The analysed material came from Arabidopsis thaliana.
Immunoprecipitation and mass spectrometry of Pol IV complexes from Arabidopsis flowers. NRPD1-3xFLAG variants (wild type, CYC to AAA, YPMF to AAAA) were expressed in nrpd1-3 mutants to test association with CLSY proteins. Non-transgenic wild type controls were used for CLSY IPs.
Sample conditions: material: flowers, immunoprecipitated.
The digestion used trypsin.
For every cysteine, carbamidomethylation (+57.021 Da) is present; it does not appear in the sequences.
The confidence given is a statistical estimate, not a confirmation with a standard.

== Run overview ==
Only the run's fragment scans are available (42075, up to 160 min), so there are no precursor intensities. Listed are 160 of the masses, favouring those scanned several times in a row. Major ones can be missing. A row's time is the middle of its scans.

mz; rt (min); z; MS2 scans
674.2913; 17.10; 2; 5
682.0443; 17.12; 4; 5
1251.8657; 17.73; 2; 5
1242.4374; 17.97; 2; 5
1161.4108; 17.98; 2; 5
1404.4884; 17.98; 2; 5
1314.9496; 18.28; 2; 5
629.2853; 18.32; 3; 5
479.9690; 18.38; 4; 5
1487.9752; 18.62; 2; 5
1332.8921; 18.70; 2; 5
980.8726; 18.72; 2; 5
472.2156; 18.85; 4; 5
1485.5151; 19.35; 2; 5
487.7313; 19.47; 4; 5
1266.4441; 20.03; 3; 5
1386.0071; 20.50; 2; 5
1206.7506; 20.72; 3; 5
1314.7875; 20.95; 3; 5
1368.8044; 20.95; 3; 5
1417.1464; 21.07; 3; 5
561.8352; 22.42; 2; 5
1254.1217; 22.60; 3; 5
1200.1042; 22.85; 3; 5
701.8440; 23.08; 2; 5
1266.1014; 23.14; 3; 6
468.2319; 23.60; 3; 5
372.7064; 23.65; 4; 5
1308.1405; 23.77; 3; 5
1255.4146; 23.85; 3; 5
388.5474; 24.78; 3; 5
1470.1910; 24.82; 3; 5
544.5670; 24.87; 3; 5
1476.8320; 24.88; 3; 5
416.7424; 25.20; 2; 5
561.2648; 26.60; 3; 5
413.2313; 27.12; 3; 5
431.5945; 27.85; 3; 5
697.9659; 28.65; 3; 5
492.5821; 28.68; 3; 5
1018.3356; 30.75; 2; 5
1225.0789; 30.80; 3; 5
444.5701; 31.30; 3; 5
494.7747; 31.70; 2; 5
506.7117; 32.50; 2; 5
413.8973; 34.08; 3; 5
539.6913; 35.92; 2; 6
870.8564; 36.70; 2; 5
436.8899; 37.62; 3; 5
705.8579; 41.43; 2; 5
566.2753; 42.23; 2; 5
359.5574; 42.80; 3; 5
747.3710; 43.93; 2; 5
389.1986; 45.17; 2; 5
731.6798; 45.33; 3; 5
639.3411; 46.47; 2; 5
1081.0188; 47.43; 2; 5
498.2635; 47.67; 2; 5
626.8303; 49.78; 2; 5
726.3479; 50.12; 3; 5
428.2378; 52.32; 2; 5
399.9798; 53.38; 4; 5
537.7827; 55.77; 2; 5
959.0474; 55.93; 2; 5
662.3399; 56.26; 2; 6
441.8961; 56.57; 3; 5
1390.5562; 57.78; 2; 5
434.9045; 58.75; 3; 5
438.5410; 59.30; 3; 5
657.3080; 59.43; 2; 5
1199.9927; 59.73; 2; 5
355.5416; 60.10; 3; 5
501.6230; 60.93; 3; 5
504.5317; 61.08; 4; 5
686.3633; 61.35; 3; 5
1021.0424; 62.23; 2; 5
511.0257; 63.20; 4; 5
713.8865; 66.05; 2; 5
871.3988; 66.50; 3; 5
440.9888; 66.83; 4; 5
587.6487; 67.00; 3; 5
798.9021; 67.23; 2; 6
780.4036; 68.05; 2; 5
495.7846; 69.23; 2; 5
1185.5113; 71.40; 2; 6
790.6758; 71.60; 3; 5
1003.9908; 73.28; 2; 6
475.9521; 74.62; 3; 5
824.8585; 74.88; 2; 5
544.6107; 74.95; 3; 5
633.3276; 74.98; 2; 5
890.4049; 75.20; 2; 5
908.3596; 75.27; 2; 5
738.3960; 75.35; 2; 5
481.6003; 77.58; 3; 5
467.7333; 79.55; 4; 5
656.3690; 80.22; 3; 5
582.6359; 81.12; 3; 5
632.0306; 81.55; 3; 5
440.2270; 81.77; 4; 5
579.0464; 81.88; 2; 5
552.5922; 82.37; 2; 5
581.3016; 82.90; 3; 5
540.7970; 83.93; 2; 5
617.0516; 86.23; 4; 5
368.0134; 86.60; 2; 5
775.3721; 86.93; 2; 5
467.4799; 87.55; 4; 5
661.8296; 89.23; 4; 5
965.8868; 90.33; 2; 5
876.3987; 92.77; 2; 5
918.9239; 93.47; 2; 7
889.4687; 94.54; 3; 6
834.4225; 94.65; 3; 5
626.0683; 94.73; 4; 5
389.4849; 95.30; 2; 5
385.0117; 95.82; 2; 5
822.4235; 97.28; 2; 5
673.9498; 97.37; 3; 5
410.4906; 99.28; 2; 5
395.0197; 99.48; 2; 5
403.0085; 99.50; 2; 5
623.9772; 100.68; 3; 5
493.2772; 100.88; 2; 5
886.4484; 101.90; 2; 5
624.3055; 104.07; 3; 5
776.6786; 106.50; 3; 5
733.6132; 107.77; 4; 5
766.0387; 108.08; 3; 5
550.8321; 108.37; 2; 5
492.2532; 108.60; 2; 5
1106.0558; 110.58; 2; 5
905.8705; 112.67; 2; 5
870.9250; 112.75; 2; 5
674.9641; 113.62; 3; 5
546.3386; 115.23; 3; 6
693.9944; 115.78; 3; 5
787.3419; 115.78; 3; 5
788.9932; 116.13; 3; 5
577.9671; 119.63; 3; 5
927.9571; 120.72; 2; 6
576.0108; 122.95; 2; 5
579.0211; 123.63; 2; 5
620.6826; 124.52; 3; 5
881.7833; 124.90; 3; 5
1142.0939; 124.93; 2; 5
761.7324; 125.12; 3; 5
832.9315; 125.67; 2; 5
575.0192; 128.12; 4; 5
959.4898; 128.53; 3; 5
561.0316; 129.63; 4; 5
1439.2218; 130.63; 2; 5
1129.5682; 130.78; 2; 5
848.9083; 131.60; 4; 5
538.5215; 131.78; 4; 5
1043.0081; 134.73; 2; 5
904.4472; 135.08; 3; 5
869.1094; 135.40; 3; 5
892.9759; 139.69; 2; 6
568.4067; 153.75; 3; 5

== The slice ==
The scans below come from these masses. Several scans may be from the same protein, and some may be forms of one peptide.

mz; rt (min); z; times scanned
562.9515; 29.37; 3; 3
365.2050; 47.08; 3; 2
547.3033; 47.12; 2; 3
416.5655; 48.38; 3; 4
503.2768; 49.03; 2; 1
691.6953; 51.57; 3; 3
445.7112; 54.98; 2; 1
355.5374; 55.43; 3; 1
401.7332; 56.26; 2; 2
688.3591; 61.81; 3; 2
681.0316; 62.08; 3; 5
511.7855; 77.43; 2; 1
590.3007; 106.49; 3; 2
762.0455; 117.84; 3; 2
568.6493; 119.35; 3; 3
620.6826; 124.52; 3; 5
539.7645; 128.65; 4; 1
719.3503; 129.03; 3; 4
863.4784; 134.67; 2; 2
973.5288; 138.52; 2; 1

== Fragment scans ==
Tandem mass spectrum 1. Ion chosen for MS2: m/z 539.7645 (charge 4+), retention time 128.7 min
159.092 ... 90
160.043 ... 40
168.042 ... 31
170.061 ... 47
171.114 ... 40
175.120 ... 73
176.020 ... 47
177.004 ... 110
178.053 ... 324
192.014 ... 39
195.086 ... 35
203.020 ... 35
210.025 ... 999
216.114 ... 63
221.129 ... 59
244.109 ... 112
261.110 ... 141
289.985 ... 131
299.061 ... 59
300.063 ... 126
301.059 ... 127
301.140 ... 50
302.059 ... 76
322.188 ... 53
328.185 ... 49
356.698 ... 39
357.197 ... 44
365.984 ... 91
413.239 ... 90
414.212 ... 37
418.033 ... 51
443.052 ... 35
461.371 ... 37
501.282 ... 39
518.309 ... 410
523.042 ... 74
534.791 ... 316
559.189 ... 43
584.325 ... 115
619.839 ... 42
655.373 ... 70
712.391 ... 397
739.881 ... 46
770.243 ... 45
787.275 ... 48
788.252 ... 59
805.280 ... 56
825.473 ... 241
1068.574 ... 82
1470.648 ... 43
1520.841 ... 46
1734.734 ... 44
Candidate sequences:
- AGSMDNGDGIAVGWLGHPVFR [very strong]
From: Photosystem II CP47 reaction center protein (psbB, P56777)
Assigned peaks: 175.12 y1, 322.19 y2, 518.31 y4, 655.37 y5, 328.19 y5++, 712.39 y6, 356.70 y6++, 825.47 y7, 413.24 y7++, 1068.57 y9, 534.79 y9++, 584.33 y10++, 619.84 y11++, 805.28 b9, 501.28 y4-NH3, 787.28 b9-H2O, 788.25 b9-NH3, 171.11 int GI, 195.09 int GH, 216.11 int GW-CO, 244.11 int GW, 414.21 int AVGW, 159.09 Imm-W

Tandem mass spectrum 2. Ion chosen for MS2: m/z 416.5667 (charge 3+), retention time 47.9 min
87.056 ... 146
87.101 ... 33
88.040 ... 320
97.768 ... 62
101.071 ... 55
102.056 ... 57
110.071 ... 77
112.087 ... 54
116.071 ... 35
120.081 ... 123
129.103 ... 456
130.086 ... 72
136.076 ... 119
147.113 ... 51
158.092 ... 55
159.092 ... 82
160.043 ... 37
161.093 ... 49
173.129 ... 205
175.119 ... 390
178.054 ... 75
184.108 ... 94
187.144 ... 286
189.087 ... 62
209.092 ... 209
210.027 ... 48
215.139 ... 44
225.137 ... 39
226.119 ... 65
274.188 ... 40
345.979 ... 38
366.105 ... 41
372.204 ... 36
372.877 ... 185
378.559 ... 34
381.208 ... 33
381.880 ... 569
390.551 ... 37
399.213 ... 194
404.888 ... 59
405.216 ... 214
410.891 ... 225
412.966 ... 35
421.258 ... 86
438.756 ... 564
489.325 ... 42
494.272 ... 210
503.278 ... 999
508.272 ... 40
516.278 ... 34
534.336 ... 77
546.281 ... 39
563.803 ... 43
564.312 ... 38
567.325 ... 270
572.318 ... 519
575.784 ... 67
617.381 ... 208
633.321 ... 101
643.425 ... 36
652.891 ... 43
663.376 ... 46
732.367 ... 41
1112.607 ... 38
Candidate sequences:
- NKEGRELFVR [very strong]
From: Photosystem II CP47 reaction center protein (psbB, P56777)
Assigned peaks: 175.12 y1, 274.19 y2, 421.26 y3, 534.34 y4, 663.38 y5, 438.76 y7++, 503.28 y8++, 567.33 y9++, 158.09 y1-NH3, 494.27 y8-H2O++, 225.14 b2-H2O, 226.12 b2-NH3, 405.22 b7-H2O++, 87.06 a1, 410.89 precursor-NH3+++, 102.06 Imm-E, 112.09 Imm-R-NH3, 120.08 Imm-F

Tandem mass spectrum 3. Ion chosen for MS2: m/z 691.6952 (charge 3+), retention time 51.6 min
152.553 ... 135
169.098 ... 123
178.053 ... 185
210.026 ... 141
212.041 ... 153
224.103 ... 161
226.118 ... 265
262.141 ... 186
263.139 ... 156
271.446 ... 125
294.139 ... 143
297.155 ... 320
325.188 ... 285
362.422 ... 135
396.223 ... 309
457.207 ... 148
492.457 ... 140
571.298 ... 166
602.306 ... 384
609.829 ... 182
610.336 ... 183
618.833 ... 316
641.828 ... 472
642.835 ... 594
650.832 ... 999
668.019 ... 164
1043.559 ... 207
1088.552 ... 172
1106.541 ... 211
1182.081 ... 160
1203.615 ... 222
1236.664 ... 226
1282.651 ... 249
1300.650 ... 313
Candidate sequences:
- APQVYTIPPP(+15.99)KEQM(+15.99)AKDK [very weak]
- APQVYTIPP(+15.99)PKEQM(+15.99)AKDK [very weak]
Too few site-determining ions to place the modification firmly.
Assigned peaks, assuming the first: 262.14 y2, 1106.54 y9, 1203.62 y10, 602.31 y10++, 1300.65 y11, 650.83 y11++, 668.02 y17+++, 169.10 b2, 297.16 b3, 396.22 b4, 1088.55 y9-H2O, 1236.66 y11-CH4SO, 1282.65 y11-H2O, 618.83 y11-CH4SO++, 641.83 y11-H2O++, 226.12 int PQ, 263.14 int VY, 325.19 int PQV

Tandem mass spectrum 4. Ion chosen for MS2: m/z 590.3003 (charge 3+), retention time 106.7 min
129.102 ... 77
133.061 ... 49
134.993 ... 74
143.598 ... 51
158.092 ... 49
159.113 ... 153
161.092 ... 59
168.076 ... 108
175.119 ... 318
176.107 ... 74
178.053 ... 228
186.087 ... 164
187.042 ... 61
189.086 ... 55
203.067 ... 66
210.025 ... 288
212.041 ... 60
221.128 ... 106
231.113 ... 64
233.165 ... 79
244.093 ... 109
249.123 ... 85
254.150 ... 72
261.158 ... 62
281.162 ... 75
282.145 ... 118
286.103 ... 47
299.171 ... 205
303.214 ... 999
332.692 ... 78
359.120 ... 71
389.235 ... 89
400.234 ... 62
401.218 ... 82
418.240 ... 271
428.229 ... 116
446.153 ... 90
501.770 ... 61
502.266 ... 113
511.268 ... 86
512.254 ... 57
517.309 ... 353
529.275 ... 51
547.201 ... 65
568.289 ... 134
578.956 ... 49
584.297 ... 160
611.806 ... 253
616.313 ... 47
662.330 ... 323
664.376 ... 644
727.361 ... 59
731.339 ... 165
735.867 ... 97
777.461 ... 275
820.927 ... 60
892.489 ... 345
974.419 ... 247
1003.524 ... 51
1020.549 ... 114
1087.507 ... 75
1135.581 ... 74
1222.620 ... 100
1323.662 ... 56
Candidate sequences:
- QGLFTSDQDLFVDKR [very strong]
From: Peroxidase 12 (PER12, Q96520)
Assigned peaks: 175.12 y1, 303.21 y2, 418.24 y3, 517.31 y4, 664.38 y5, 332.69 y5++, 777.46 y6, 389.24 y6++, 892.49 y7, 1020.55 y8, 1135.58 y9, 568.29 y9++, 611.81 y10++, 1323.66 y11, 662.33 y11++, 735.87 y12++, 186.09 b2, 299.17 b3, 143.60 y2-NH3++, 400.23 y3-H2O, 401.22 y3-NH3, 1003.52 y8-NH3, 501.77 y8-H2O++, 502.27 y8-NH3++, 168.08 b2-H2O, 281.16 b3-H2O, 282.15 b3-NH3, 428.23 b4-H2O, 529.28 b5-H2O, 616.31 b6-H2O, 731.34 b7-H2O, 974.42 b9-H2O, 1087.51 b10-H2O, 158.09 a2, 584.30 precursor-H2O+++, 161.09 int TS-CO, 189.09 int TS, 203.07 int SD, 221.13 int FT-CO, 231.11 int FT-H2O, 233.17 int LF-CO, 244.09 int DQ, 249.12 int FT, 261.16 int LF, 359.12 int DQD, 446.15 int SDQD

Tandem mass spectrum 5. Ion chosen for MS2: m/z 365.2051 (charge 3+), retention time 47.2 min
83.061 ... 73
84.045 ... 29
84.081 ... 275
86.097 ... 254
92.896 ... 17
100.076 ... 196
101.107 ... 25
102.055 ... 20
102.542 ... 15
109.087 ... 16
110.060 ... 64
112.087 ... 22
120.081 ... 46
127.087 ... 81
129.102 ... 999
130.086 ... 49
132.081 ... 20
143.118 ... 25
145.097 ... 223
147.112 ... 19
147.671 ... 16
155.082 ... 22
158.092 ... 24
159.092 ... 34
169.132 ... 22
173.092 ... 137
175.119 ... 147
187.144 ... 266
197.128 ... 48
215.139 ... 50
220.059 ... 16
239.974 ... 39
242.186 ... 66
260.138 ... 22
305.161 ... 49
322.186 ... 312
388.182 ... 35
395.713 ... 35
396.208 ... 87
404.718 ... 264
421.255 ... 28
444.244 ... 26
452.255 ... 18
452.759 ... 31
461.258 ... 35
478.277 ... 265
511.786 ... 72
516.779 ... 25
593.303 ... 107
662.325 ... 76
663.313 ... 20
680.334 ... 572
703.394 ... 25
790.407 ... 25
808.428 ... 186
Candidate sequences:
- ATLKSDGVFR [very strong]
From: Photosystem II CP47 reaction center protein (psbB, P56777)
Assigned peaks: 175.12 y1, 322.19 y2, 421.26 y3, 478.28 y4, 593.30 y5, 680.33 y6, 808.43 y7, 404.72 y7++, 461.26 y8++, 511.79 y9++, 173.09 b2, 158.09 y1-NH3, 305.16 y2-NH3, 662.33 y6-H2O, 663.31 y6-NH3, 395.71 y7-H2O++, 396.21 y7-NH3++, 452.26 y8-H2O++, 155.08 b2-H2O, 145.10 a2, 187.14 int TL-CO, 197.13 int TL-H2O, 215.14 int TL, 242.19 int LK, 388.18 int KSDG, 444.24 int LKSD, 84.08 Imm-K-NH3, 86.10 Imm-L/I, 101.11 Imm-K, 112.09 Imm-R-NH3, 120.08 Imm-F

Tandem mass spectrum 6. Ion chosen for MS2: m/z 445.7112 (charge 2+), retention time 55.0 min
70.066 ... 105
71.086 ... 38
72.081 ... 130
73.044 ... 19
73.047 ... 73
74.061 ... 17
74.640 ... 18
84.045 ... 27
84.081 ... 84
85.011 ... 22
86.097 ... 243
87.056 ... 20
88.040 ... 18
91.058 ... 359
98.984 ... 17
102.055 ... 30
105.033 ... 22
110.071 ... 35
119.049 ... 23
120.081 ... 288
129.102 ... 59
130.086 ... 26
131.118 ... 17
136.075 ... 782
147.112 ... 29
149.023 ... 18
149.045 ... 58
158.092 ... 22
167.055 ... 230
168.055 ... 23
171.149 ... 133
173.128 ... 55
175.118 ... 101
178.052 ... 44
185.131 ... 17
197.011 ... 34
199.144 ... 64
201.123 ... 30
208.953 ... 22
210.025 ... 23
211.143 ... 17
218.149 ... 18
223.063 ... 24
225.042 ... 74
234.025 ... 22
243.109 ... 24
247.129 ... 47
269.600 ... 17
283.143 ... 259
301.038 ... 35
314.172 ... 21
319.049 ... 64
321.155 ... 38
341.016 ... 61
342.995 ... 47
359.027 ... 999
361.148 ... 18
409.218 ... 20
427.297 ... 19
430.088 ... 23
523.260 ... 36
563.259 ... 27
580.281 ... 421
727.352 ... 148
Candidate sequences:
- YFGNAYR [very strong]
From: hypothetical protein (AT9943_LOCUS10561, A0A7G2EL77)
Assigned peaks: 175.12 y1, 409.22 y3, 523.26 y4, 580.28 y5, 727.35 y6, 158.09 y1-NH3, 321.16 y2-NH3, 563.26 y5-NH3, 283.14 a2, 243.11 int GNA, 87.06 Imm-N, 120.08 Imm-F, 136.08 Imm-Y

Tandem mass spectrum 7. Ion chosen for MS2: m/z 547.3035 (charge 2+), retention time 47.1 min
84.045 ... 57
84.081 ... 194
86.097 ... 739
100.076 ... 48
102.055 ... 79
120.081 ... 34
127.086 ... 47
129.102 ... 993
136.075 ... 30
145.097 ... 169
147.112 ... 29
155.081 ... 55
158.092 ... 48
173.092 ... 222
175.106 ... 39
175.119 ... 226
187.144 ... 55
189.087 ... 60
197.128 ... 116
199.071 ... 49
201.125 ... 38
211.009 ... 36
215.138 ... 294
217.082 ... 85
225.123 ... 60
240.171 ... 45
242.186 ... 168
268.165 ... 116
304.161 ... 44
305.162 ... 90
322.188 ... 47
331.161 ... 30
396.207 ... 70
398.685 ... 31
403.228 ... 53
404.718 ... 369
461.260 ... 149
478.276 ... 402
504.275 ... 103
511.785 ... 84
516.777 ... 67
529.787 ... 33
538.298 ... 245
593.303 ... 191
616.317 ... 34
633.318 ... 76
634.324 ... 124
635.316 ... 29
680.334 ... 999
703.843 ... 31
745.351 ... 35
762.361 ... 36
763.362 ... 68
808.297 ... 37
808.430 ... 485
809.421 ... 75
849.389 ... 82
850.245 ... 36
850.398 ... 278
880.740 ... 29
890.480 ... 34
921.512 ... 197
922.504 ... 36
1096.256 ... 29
Same neutral mass as scan 5, at another charge and at about the same time. The peaks in common include that scan's y2, y4, y5, y6, y7, y7++, y8++ and y9++.
Candidate sequences:
- ATLKSDGVFR [very strong]
From: Photosystem II CP47 reaction center protein (psbB, P56777)
Assigned peaks: 175.12 y1, 322.19 y2, 478.28 y4, 593.30 y5, 680.33 y6, 808.43 y7, 404.72 y7++, 921.51 y8, 461.26 y8++, 511.79 y9++, 173.09 b2, 158.09 y1-NH3, 305.16 y2-NH3, 396.21 y7-NH3++, 155.08 b2-H2O, 268.17 b3-H2O, 145.10 a2, 538.30 precursor-H2O++, 187.14 int TL-CO, 197.13 int TL-H2O, 215.14 int TL, 242.19 int LK, 331.16 int KSD, 84.08 Imm-K-NH3, 86.10 Imm-L/I, 120.08 Imm-F
Probably co-isolated: ELSEETVER [z=2] - 304.16 y2, 403.23 y3, 504.28 y4, 633.32 y5, 762.36 y6, 849.39 y7

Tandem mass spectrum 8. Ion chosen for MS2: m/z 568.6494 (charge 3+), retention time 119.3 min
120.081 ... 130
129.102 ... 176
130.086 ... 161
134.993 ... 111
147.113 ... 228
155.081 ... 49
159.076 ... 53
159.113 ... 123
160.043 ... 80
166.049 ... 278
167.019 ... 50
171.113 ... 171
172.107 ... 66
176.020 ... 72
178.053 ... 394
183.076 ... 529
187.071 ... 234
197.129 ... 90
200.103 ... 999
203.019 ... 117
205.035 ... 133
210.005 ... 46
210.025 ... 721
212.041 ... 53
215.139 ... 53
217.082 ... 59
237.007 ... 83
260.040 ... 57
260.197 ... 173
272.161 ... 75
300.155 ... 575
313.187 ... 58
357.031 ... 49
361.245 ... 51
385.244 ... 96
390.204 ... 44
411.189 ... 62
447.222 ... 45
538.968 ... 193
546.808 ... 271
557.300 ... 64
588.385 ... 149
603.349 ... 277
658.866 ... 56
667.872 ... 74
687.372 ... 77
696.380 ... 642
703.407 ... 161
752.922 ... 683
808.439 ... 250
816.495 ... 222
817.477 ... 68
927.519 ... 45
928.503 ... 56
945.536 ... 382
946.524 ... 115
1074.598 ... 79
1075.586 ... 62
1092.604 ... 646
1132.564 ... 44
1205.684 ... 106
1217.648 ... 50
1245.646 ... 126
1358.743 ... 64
Candidate sequences:
- AQLGEIFELDRATLK [very strong]
From: Photosystem II CP47 reaction center protein (psbB, P56777)
Assigned peaks: 147.11 y1, 260.20 y2, 361.25 y3, 588.39 y5, 703.41 y6, 816.50 y7, 945.54 y8, 1092.60 y9, 546.81 y9++, 1205.68 y10, 603.35 y10++, 667.87 y11++, 696.38 y12++, 752.92 y13++, 200.10 b2, 313.19 b3, 129.10 y1-H2O, 130.09 y1-NH3, 927.52 y8-H2O, 928.50 y8-NH3, 1074.60 y9-H2O, 1075.59 y9-NH3, 658.87 y11-H2O++, 687.37 y12-H2O++, 808.44 y14-NH3++, 183.08 b2-NH3, 172.11 a2, 159.08 int GE-CO, 171.11 int LG, 187.07 int GE, 197.13 int TL-H2O, 215.14 int TL, 300.16 int LGE, 390.20 int EIF, 447.22 int GEIF, 120.08 Imm-F

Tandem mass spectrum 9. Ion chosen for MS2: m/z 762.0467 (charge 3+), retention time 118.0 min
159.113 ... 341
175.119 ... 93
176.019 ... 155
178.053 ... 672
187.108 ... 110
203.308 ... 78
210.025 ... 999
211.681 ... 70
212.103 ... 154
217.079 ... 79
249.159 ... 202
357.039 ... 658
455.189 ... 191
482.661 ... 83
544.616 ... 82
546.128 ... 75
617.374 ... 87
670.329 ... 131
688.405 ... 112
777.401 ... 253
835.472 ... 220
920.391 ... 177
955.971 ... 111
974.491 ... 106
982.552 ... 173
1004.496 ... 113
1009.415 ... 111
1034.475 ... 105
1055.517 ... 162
Candidate sequences:
- LYPNQDPTMNQFFANSLKR [strong]
From: Peroxidase 12 (PER12, Q96520)
Assigned peaks: 175.12 y1, 617.37 y5, 688.41 y6, 835.47 y7, 982.55 y8, 777.40 y13++, 955.97 y16++, 1004.50 y17++, 1055.52 b18++, 249.16 a2, 455.19 int PNQD

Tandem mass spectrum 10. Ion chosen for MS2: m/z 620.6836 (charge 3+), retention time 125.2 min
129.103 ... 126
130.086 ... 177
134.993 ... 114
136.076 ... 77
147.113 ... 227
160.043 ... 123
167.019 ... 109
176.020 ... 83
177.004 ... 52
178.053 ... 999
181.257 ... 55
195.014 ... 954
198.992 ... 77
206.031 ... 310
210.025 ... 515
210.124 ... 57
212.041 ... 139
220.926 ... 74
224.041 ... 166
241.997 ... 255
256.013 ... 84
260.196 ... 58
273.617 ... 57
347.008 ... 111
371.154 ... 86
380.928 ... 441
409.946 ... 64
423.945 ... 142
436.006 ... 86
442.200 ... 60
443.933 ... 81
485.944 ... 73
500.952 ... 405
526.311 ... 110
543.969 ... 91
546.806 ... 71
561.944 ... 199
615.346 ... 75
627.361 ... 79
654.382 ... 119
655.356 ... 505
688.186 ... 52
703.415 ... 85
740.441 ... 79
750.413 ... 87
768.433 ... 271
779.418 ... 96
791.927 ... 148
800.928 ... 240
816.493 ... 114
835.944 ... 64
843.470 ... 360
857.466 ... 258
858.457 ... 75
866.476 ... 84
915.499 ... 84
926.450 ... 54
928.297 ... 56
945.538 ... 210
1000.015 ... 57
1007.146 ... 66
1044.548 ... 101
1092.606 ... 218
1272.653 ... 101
Relative to scan 8, this peptide measures about 156.10 Da heavier. The peaks in common include that scan's y1, y2, y6, y7, y8, y9 and y9++.
Candidate sequences:
- RAQLGEIFELDRATLK [very strong]
From: Photosystem II CP47 reaction center protein (psbB, P56777)
Assigned peaks: 147.11 y1, 260.20 y2, 703.42 y6, 816.49 y7, 945.54 y8, 1092.61 y9, 546.81 y9++, 526.31 b5, 655.36 b6, 768.43 b7, 915.50 b8, 1044.55 b9, 1272.65 b11, 750.41 b13++, 800.93 b14++, 857.47 b15++, 129.10 y1-H2O, 130.09 y1-NH3, 843.47 y15-H2O++, 791.93 b14-H2O++, 627.36 a6, 740.44 a7

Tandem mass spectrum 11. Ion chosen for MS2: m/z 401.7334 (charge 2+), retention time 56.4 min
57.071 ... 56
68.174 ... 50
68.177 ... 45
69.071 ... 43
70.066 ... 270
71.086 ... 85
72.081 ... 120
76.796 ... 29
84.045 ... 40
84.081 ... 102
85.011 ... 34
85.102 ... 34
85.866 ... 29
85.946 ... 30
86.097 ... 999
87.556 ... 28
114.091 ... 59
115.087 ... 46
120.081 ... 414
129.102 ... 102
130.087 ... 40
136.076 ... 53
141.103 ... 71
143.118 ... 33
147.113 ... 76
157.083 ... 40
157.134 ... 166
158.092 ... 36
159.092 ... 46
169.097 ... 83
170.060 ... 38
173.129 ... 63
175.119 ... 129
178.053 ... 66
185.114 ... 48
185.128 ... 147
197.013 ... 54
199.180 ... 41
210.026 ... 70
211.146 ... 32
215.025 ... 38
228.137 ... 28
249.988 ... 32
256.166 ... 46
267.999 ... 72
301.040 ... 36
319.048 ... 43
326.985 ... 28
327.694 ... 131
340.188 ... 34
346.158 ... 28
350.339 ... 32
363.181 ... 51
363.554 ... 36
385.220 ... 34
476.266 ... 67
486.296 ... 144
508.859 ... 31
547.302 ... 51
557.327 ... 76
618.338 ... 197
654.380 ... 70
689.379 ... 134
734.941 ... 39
Candidate sequences:
- IAAALMGR [very strong]
From: Membrane protein YjcL (C24_LOCUS25337, A0A5S9YE24)
Assigned peaks: 175.12 y1, 363.18 y3, 476.27 y4, 547.30 y5, 618.34 y6, 689.38 y7, 185.13 b2, 256.17 b3, 158.09 y1-NH3, 346.16 y3-NH3, 157.13 a2, 86.10 Imm-L/I

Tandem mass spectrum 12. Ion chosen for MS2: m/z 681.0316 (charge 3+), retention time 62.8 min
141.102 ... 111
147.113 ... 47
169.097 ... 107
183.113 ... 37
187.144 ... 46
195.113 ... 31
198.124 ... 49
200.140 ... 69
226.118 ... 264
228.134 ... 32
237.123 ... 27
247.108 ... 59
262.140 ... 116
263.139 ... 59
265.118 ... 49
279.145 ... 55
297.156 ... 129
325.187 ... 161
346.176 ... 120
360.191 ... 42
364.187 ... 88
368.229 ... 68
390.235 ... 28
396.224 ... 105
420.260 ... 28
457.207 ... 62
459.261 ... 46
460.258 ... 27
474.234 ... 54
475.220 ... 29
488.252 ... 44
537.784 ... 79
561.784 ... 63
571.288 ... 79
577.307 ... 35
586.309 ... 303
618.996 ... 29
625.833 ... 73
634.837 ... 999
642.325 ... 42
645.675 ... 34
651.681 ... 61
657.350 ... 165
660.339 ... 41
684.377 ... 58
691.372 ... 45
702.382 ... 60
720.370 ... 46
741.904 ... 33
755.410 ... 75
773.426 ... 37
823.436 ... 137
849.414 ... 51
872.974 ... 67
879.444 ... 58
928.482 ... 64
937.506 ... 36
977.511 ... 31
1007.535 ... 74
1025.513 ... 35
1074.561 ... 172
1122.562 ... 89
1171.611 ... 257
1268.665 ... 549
Candidate sequences:
- APQVYTIPPPKEQMAKDK [very strong]
Assigned peaks: 147.11 y1, 262.14 y2, 390.24 y3, 720.37 y6, 849.41 y7, 977.51 y8, 1074.56 y9, 537.78 y9++, 1171.61 y10, 586.31 y10++, 1268.67 y11, 634.84 y11++, 691.37 y12++, 741.90 y13++, 823.44 y14++, 872.97 y15++, 657.35 y17+++, 169.10 b2, 297.16 b3, 396.22 b4, 660.34 b6, 773.43 b7, 577.31 y10-H2O++, 625.83 y11-H2O++, 928.48 y16-NH3++, 279.15 b3-H2O, 642.33 b6-H2O, 755.41 b7-H2O, 141.10 a2, 368.23 a4, 195.11 int PP, 198.12 int PQ-CO, 200.14 int AK, 226.12 int PQ, 228.13 int QV, 237.12 int YT-CO, 247.11 int YT-H2O, 263.14 int VY, 265.12 int YT, 325.19 int PQV, 346.18 int VYT-H2O, 364.19 int VYT, 420.26 int PPPK, 488.25 int PQVY, 702.38 int PQVYTI

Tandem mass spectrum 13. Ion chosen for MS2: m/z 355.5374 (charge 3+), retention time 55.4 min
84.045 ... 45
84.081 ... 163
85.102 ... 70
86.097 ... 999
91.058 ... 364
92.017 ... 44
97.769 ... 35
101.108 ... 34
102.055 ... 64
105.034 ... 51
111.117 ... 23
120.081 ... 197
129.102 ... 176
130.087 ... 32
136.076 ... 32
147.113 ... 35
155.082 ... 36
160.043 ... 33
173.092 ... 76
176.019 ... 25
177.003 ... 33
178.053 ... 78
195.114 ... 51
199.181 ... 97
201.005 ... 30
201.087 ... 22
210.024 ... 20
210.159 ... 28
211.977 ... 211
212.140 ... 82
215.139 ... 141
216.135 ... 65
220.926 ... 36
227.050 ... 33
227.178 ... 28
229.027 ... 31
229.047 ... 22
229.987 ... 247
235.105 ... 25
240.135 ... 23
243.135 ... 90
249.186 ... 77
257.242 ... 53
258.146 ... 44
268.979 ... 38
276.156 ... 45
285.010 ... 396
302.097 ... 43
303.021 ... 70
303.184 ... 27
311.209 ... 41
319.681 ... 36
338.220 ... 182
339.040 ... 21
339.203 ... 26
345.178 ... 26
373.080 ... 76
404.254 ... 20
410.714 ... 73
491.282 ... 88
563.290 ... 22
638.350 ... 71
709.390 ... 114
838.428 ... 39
Candidate sequences:
- LLEAFSKEK [very strong]
From: DNA-directed RNA polymerase IV subunit 7 (NRPD7, Q8LE42)
Assigned peaks: 147.11 y1, 276.16 y2, 404.25 y3, 491.28 y4, 638.35 y5, 319.68 y5++, 709.39 y6, 838.43 y7, 227.18 b2, 129.10 y1-H2O, 130.09 y1-NH3, 258.15 y2-H2O, 410.71 y7-H2O++, 199.18 a2, 345.18 int SKE, 84.05 Imm-E-H2O, 84.08 Imm-K-NH3, 86.10 Imm-L/I, 101.11 Imm-K, 102.06 Imm-E, 120.08 Imm-F

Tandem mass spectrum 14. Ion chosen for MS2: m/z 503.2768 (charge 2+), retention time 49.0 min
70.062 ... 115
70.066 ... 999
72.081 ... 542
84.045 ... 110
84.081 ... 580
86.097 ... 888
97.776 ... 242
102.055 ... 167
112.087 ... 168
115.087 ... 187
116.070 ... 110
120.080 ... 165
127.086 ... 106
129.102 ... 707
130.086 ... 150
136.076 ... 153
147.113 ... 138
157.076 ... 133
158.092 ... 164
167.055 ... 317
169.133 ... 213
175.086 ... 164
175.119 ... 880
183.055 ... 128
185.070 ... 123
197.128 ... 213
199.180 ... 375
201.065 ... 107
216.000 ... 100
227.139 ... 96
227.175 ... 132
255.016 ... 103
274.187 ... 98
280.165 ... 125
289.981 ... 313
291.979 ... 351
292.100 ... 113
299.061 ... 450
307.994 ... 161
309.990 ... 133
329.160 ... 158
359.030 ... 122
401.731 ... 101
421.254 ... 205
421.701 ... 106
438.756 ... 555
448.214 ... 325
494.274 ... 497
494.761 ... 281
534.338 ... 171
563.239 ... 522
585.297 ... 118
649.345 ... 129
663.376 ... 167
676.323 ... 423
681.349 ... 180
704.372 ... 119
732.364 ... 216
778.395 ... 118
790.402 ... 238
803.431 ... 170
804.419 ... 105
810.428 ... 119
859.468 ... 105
Compared with scan 2, the neutral mass is about 242.14 Da lighter. The peaks in common include scan 2's y1, y2, y3, y4, y5 and y7++.
Candidate sequences:
- EGRELFVR [very strong]
From: Photosystem II CP47 reaction center protein (psbB, P56777)
Assigned peaks: 175.12 y1, 274.19 y2, 421.25 y3, 534.34 y4, 663.38 y5, 438.76 y7++, 585.30 b5, 732.36 b6, 158.09 y1-NH3, 401.73 y6-NH3++, 859.47 y7-NH3, 102.06 a1, 704.37 a6, 494.27 precursor-H2O++, 494.76 precursor-NH3++, 72.08 Imm-V, 84.05 Imm-E-H2O, 86.10 Imm-L/I, 112.09 Imm-R-NH3, 120.08 Imm-F

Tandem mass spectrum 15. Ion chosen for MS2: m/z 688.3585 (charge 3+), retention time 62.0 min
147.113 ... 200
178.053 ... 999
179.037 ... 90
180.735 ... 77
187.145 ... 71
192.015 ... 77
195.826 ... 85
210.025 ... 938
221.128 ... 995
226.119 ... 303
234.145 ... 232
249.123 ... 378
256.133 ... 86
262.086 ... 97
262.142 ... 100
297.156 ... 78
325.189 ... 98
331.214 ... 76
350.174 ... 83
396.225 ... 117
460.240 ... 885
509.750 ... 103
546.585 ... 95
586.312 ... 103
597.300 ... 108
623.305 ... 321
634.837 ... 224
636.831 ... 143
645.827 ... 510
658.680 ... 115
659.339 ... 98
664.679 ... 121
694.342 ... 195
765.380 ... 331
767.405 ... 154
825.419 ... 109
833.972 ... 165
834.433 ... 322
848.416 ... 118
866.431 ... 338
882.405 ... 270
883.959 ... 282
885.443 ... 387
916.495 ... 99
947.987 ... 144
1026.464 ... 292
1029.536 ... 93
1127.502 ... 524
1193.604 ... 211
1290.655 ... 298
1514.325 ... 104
Candidate sequences:
- APQVYTIPPPKEQMAKDK, carrying a sodium ion in place of a proton (+21.982 Da) at an undetermined site [weak]
Assigned peaks: 147.11 y1, 262.14 y2, 1193.60 y10, 597.30 y10++, 1290.66 y11, 645.83 y11++, 834.43 y14++, 883.96 y15++, 947.99 y16++, 664.68 y17+++, 297.16 b3, 396.23 b4, 636.83 y11-H2O++, 825.42 y14-H2O++, 325.19 int PQV

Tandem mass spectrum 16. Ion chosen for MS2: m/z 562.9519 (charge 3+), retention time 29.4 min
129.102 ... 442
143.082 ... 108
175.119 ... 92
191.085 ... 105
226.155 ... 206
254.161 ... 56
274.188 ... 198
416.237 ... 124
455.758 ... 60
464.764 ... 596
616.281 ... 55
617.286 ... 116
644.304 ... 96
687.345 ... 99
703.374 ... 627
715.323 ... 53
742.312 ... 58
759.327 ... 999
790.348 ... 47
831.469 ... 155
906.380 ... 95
Candidate sequences:
- RPSSTDDPKSNVEVR [very strong]
From: Dbj|BAA83359.1 (At5g52180, Q9LTK2)
Assigned peaks: 175.12 y1, 274.19 y2, 703.37 y6, 831.47 y7, 416.24 y7++, 464.76 y8++, 254.16 b2, 644.30 b6, 759.33 b7, 455.76 y8-H2O++, 226.16 int PK

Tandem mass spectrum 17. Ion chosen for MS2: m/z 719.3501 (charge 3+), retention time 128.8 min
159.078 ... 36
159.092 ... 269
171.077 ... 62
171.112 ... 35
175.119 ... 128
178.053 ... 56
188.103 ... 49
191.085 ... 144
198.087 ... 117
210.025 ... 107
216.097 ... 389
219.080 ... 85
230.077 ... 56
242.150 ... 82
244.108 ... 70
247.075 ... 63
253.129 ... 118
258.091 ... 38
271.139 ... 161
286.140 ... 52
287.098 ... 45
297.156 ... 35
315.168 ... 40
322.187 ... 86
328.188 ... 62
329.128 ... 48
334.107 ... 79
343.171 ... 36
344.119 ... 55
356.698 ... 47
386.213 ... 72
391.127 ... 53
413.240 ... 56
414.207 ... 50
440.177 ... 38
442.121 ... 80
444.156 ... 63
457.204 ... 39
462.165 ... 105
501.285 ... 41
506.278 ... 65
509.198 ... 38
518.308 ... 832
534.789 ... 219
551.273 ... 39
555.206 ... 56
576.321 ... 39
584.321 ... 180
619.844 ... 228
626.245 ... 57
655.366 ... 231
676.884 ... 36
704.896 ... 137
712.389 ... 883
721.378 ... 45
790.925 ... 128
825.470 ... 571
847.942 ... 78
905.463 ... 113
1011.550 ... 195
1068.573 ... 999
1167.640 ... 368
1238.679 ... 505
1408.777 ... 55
Same neutral mass as scan 1, in a different charge state and at about the same time. Shared peaks include that scan's y6, y6++, y7, y7++, y9, y9++, y10++ and y11++.
Candidate sequences:
- AGSMDNGDGIAVGWLGHPVFR [very strong]
From: Photosystem II CP47 reaction center protein (psbB, P56777)
Assigned peaks: 175.12 y1, 322.19 y2, 518.31 y4, 655.37 y5, 328.19 y5++, 712.39 y6, 356.70 y6++, 825.47 y7, 413.24 y7++, 1011.55 y8, 506.28 y8++, 1068.57 y9, 534.79 y9++, 1167.64 y10, 584.32 y10++, 1238.68 y11, 619.84 y11++, 1408.78 y13, 704.90 y13++, 790.93 y15++, 847.94 y16++, 905.46 y17++, 216.10 b3, 462.17 b5, 501.29 y4-NH3, 198.09 b3-H2O, 329.13 b4-H2O, 444.16 b5-H2O, 188.10 a3, 171.11 int GI, 191.09 int SM-CO, 219.08 int SM, 230.08 int DN, 242.15 int GIA, 244.11 int GW, 247.08 int MD, 286.14 int DGI, 287.10 int DNG, 334.11 int SMD, 344.12 int NGDG, 391.13 int GSMD, 159.09 Imm-W

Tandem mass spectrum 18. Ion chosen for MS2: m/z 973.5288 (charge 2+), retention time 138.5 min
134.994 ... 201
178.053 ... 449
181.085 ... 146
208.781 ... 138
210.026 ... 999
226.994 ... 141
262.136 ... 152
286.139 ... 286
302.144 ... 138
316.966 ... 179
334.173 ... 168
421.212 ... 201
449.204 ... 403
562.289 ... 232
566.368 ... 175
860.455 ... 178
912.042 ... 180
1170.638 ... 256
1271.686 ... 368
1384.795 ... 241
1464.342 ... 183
Candidate sequences:
- DLGYLITPTILENIGEGK [strong]
From: DNA-directed RNA polymerase IV subunit 7 (NRPD7, Q8LE42)
Assigned peaks: 1170.64 y11, 1271.69 y12, 286.14 b3, 449.20 b4, 562.29 b5, 421.21 a4

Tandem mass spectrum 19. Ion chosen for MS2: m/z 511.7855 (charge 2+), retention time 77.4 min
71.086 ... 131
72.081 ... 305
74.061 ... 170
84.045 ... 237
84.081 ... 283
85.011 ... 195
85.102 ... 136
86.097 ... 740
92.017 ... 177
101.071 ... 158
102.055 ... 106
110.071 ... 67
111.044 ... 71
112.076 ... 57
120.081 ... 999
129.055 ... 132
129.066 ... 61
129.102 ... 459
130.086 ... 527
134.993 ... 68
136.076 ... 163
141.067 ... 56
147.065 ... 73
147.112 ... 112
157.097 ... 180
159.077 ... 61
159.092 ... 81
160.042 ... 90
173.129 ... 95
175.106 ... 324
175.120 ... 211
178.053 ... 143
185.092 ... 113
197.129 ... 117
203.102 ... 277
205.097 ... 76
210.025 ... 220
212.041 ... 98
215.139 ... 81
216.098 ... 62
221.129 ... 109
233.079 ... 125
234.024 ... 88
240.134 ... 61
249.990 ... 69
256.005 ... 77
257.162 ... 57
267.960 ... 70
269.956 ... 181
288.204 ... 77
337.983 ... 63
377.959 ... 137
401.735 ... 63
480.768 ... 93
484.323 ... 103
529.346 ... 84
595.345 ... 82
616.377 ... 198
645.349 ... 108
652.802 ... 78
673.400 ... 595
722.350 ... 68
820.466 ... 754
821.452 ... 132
Candidate sequences:
- TTFGSQILR [very strong]
From: Chloride channel protein CLC-c (CLC-C, Q96282)
Assigned peaks: 175.12 y1, 288.20 y2, 529.35 y4, 616.38 y5, 673.40 y6, 820.47 y7, 203.10 b2, 401.74 y7-H2O++, 185.09 b2-H2O, 74.06 a1, 175.11 a2, 205.10 int FG, 216.10 int SQ, 84.05 Imm-Q-NH3, 86.10 Imm-L/I, 101.07 Imm-Q, 120.08 Imm-F

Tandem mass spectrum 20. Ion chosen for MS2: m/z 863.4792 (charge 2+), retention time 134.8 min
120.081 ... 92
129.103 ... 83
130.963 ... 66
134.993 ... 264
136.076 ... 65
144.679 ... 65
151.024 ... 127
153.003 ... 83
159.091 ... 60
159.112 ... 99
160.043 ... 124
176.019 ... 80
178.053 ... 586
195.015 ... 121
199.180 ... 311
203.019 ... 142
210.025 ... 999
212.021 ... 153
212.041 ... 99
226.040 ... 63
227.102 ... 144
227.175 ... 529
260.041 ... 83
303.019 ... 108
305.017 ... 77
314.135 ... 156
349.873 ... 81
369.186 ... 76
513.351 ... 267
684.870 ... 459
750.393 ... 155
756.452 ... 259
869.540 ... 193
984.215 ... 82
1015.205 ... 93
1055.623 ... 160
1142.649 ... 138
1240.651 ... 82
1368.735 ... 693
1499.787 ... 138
Candidate sequences:
- ILMPESWIGWPLRK [very strong]
From: NAD(P)H-quinone oxidoreductase subunit J, chloroplastic (ndhJ, P56754)
Assigned peaks: 513.35 y4, 756.45 y6, 869.54 y7, 1055.62 y8, 1142.65 y9, 1368.74 y11, 684.87 y11++, 1499.79 y12, 750.39 y12++, 227.18 b2, 129.10 y1-H2O, 199.18 a2, 227.10 int PE, 314.14 int PES, 159.09 Imm-W

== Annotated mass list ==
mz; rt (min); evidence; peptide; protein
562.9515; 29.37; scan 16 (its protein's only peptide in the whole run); RPSSTDDPKSNVEVR; Dbj|BAA83359.1 (Q9LTK2) (rests on one peptide)
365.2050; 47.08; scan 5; ATLKSDGVFR; psbB
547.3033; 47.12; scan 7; ATLKSDGVFR; psbB
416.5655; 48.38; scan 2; NKEGRELFVR; psbB
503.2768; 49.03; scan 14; EGRELFVR; psbB
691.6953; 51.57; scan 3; APQVYTIPPP(+15.99)KEQM(+15.99)AKDK (only a guess); -
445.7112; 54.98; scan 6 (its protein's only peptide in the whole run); YFGNAYR; hypothetical protein (A0A7G2EL77) (rests on one peptide)
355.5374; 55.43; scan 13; LLEAFSKEK; NRPD7
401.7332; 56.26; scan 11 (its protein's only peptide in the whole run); IAAALMGR; Membrane protein YjcL (A0A5S9YE24) (rests on one peptide)
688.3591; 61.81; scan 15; APQVYTIPPPKEQMAKDK + a sodium ion in place of a proton (+21.982 Da) (site open) (only a guess); -
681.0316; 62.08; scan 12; APQVYTIPPPKEQMAKDK; -
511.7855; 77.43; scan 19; TTFGSQILR; CLC-C
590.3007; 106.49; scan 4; QGLFTSDQDLFVDKR; PER12
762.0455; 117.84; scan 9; LYPNQDPTMNQFFANSLKR; PER12
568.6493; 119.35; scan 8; AQLGEIFELDRATLK; psbB
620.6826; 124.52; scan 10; RAQLGEIFELDRATLK; psbB
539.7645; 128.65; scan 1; AGSMDNGDGIAVGWLGHPVFR; psbB
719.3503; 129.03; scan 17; AGSMDNGDGIAVGWLGHPVFR; psbB
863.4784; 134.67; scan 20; ILMPESWIGWPLRK; ndhJ
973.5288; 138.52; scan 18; DLGYLITPTILENIGEGK; NRPD7

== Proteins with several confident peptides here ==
- Scans 1, 2, 5, 7, 8, 10, 14 and 17: 6 peptides of Photosystem II CP47 reaction center protein (psbB, P56777). These scans cover residues 327-357 and 423-444 of its 508 residues.
- Scans 4 and 9: 2 peptides of Peroxidase 12 (PER12, Q96520). These scans cover residues 227-245 and 278-292 of its 358 residues.
- Scans 13 and 18: 2 peptides of DNA-directed RNA polymerase IV subunit 7 (NRPD7, Q8LE42). These scans cover residues 32-40 and 44-61 of its 174 residues.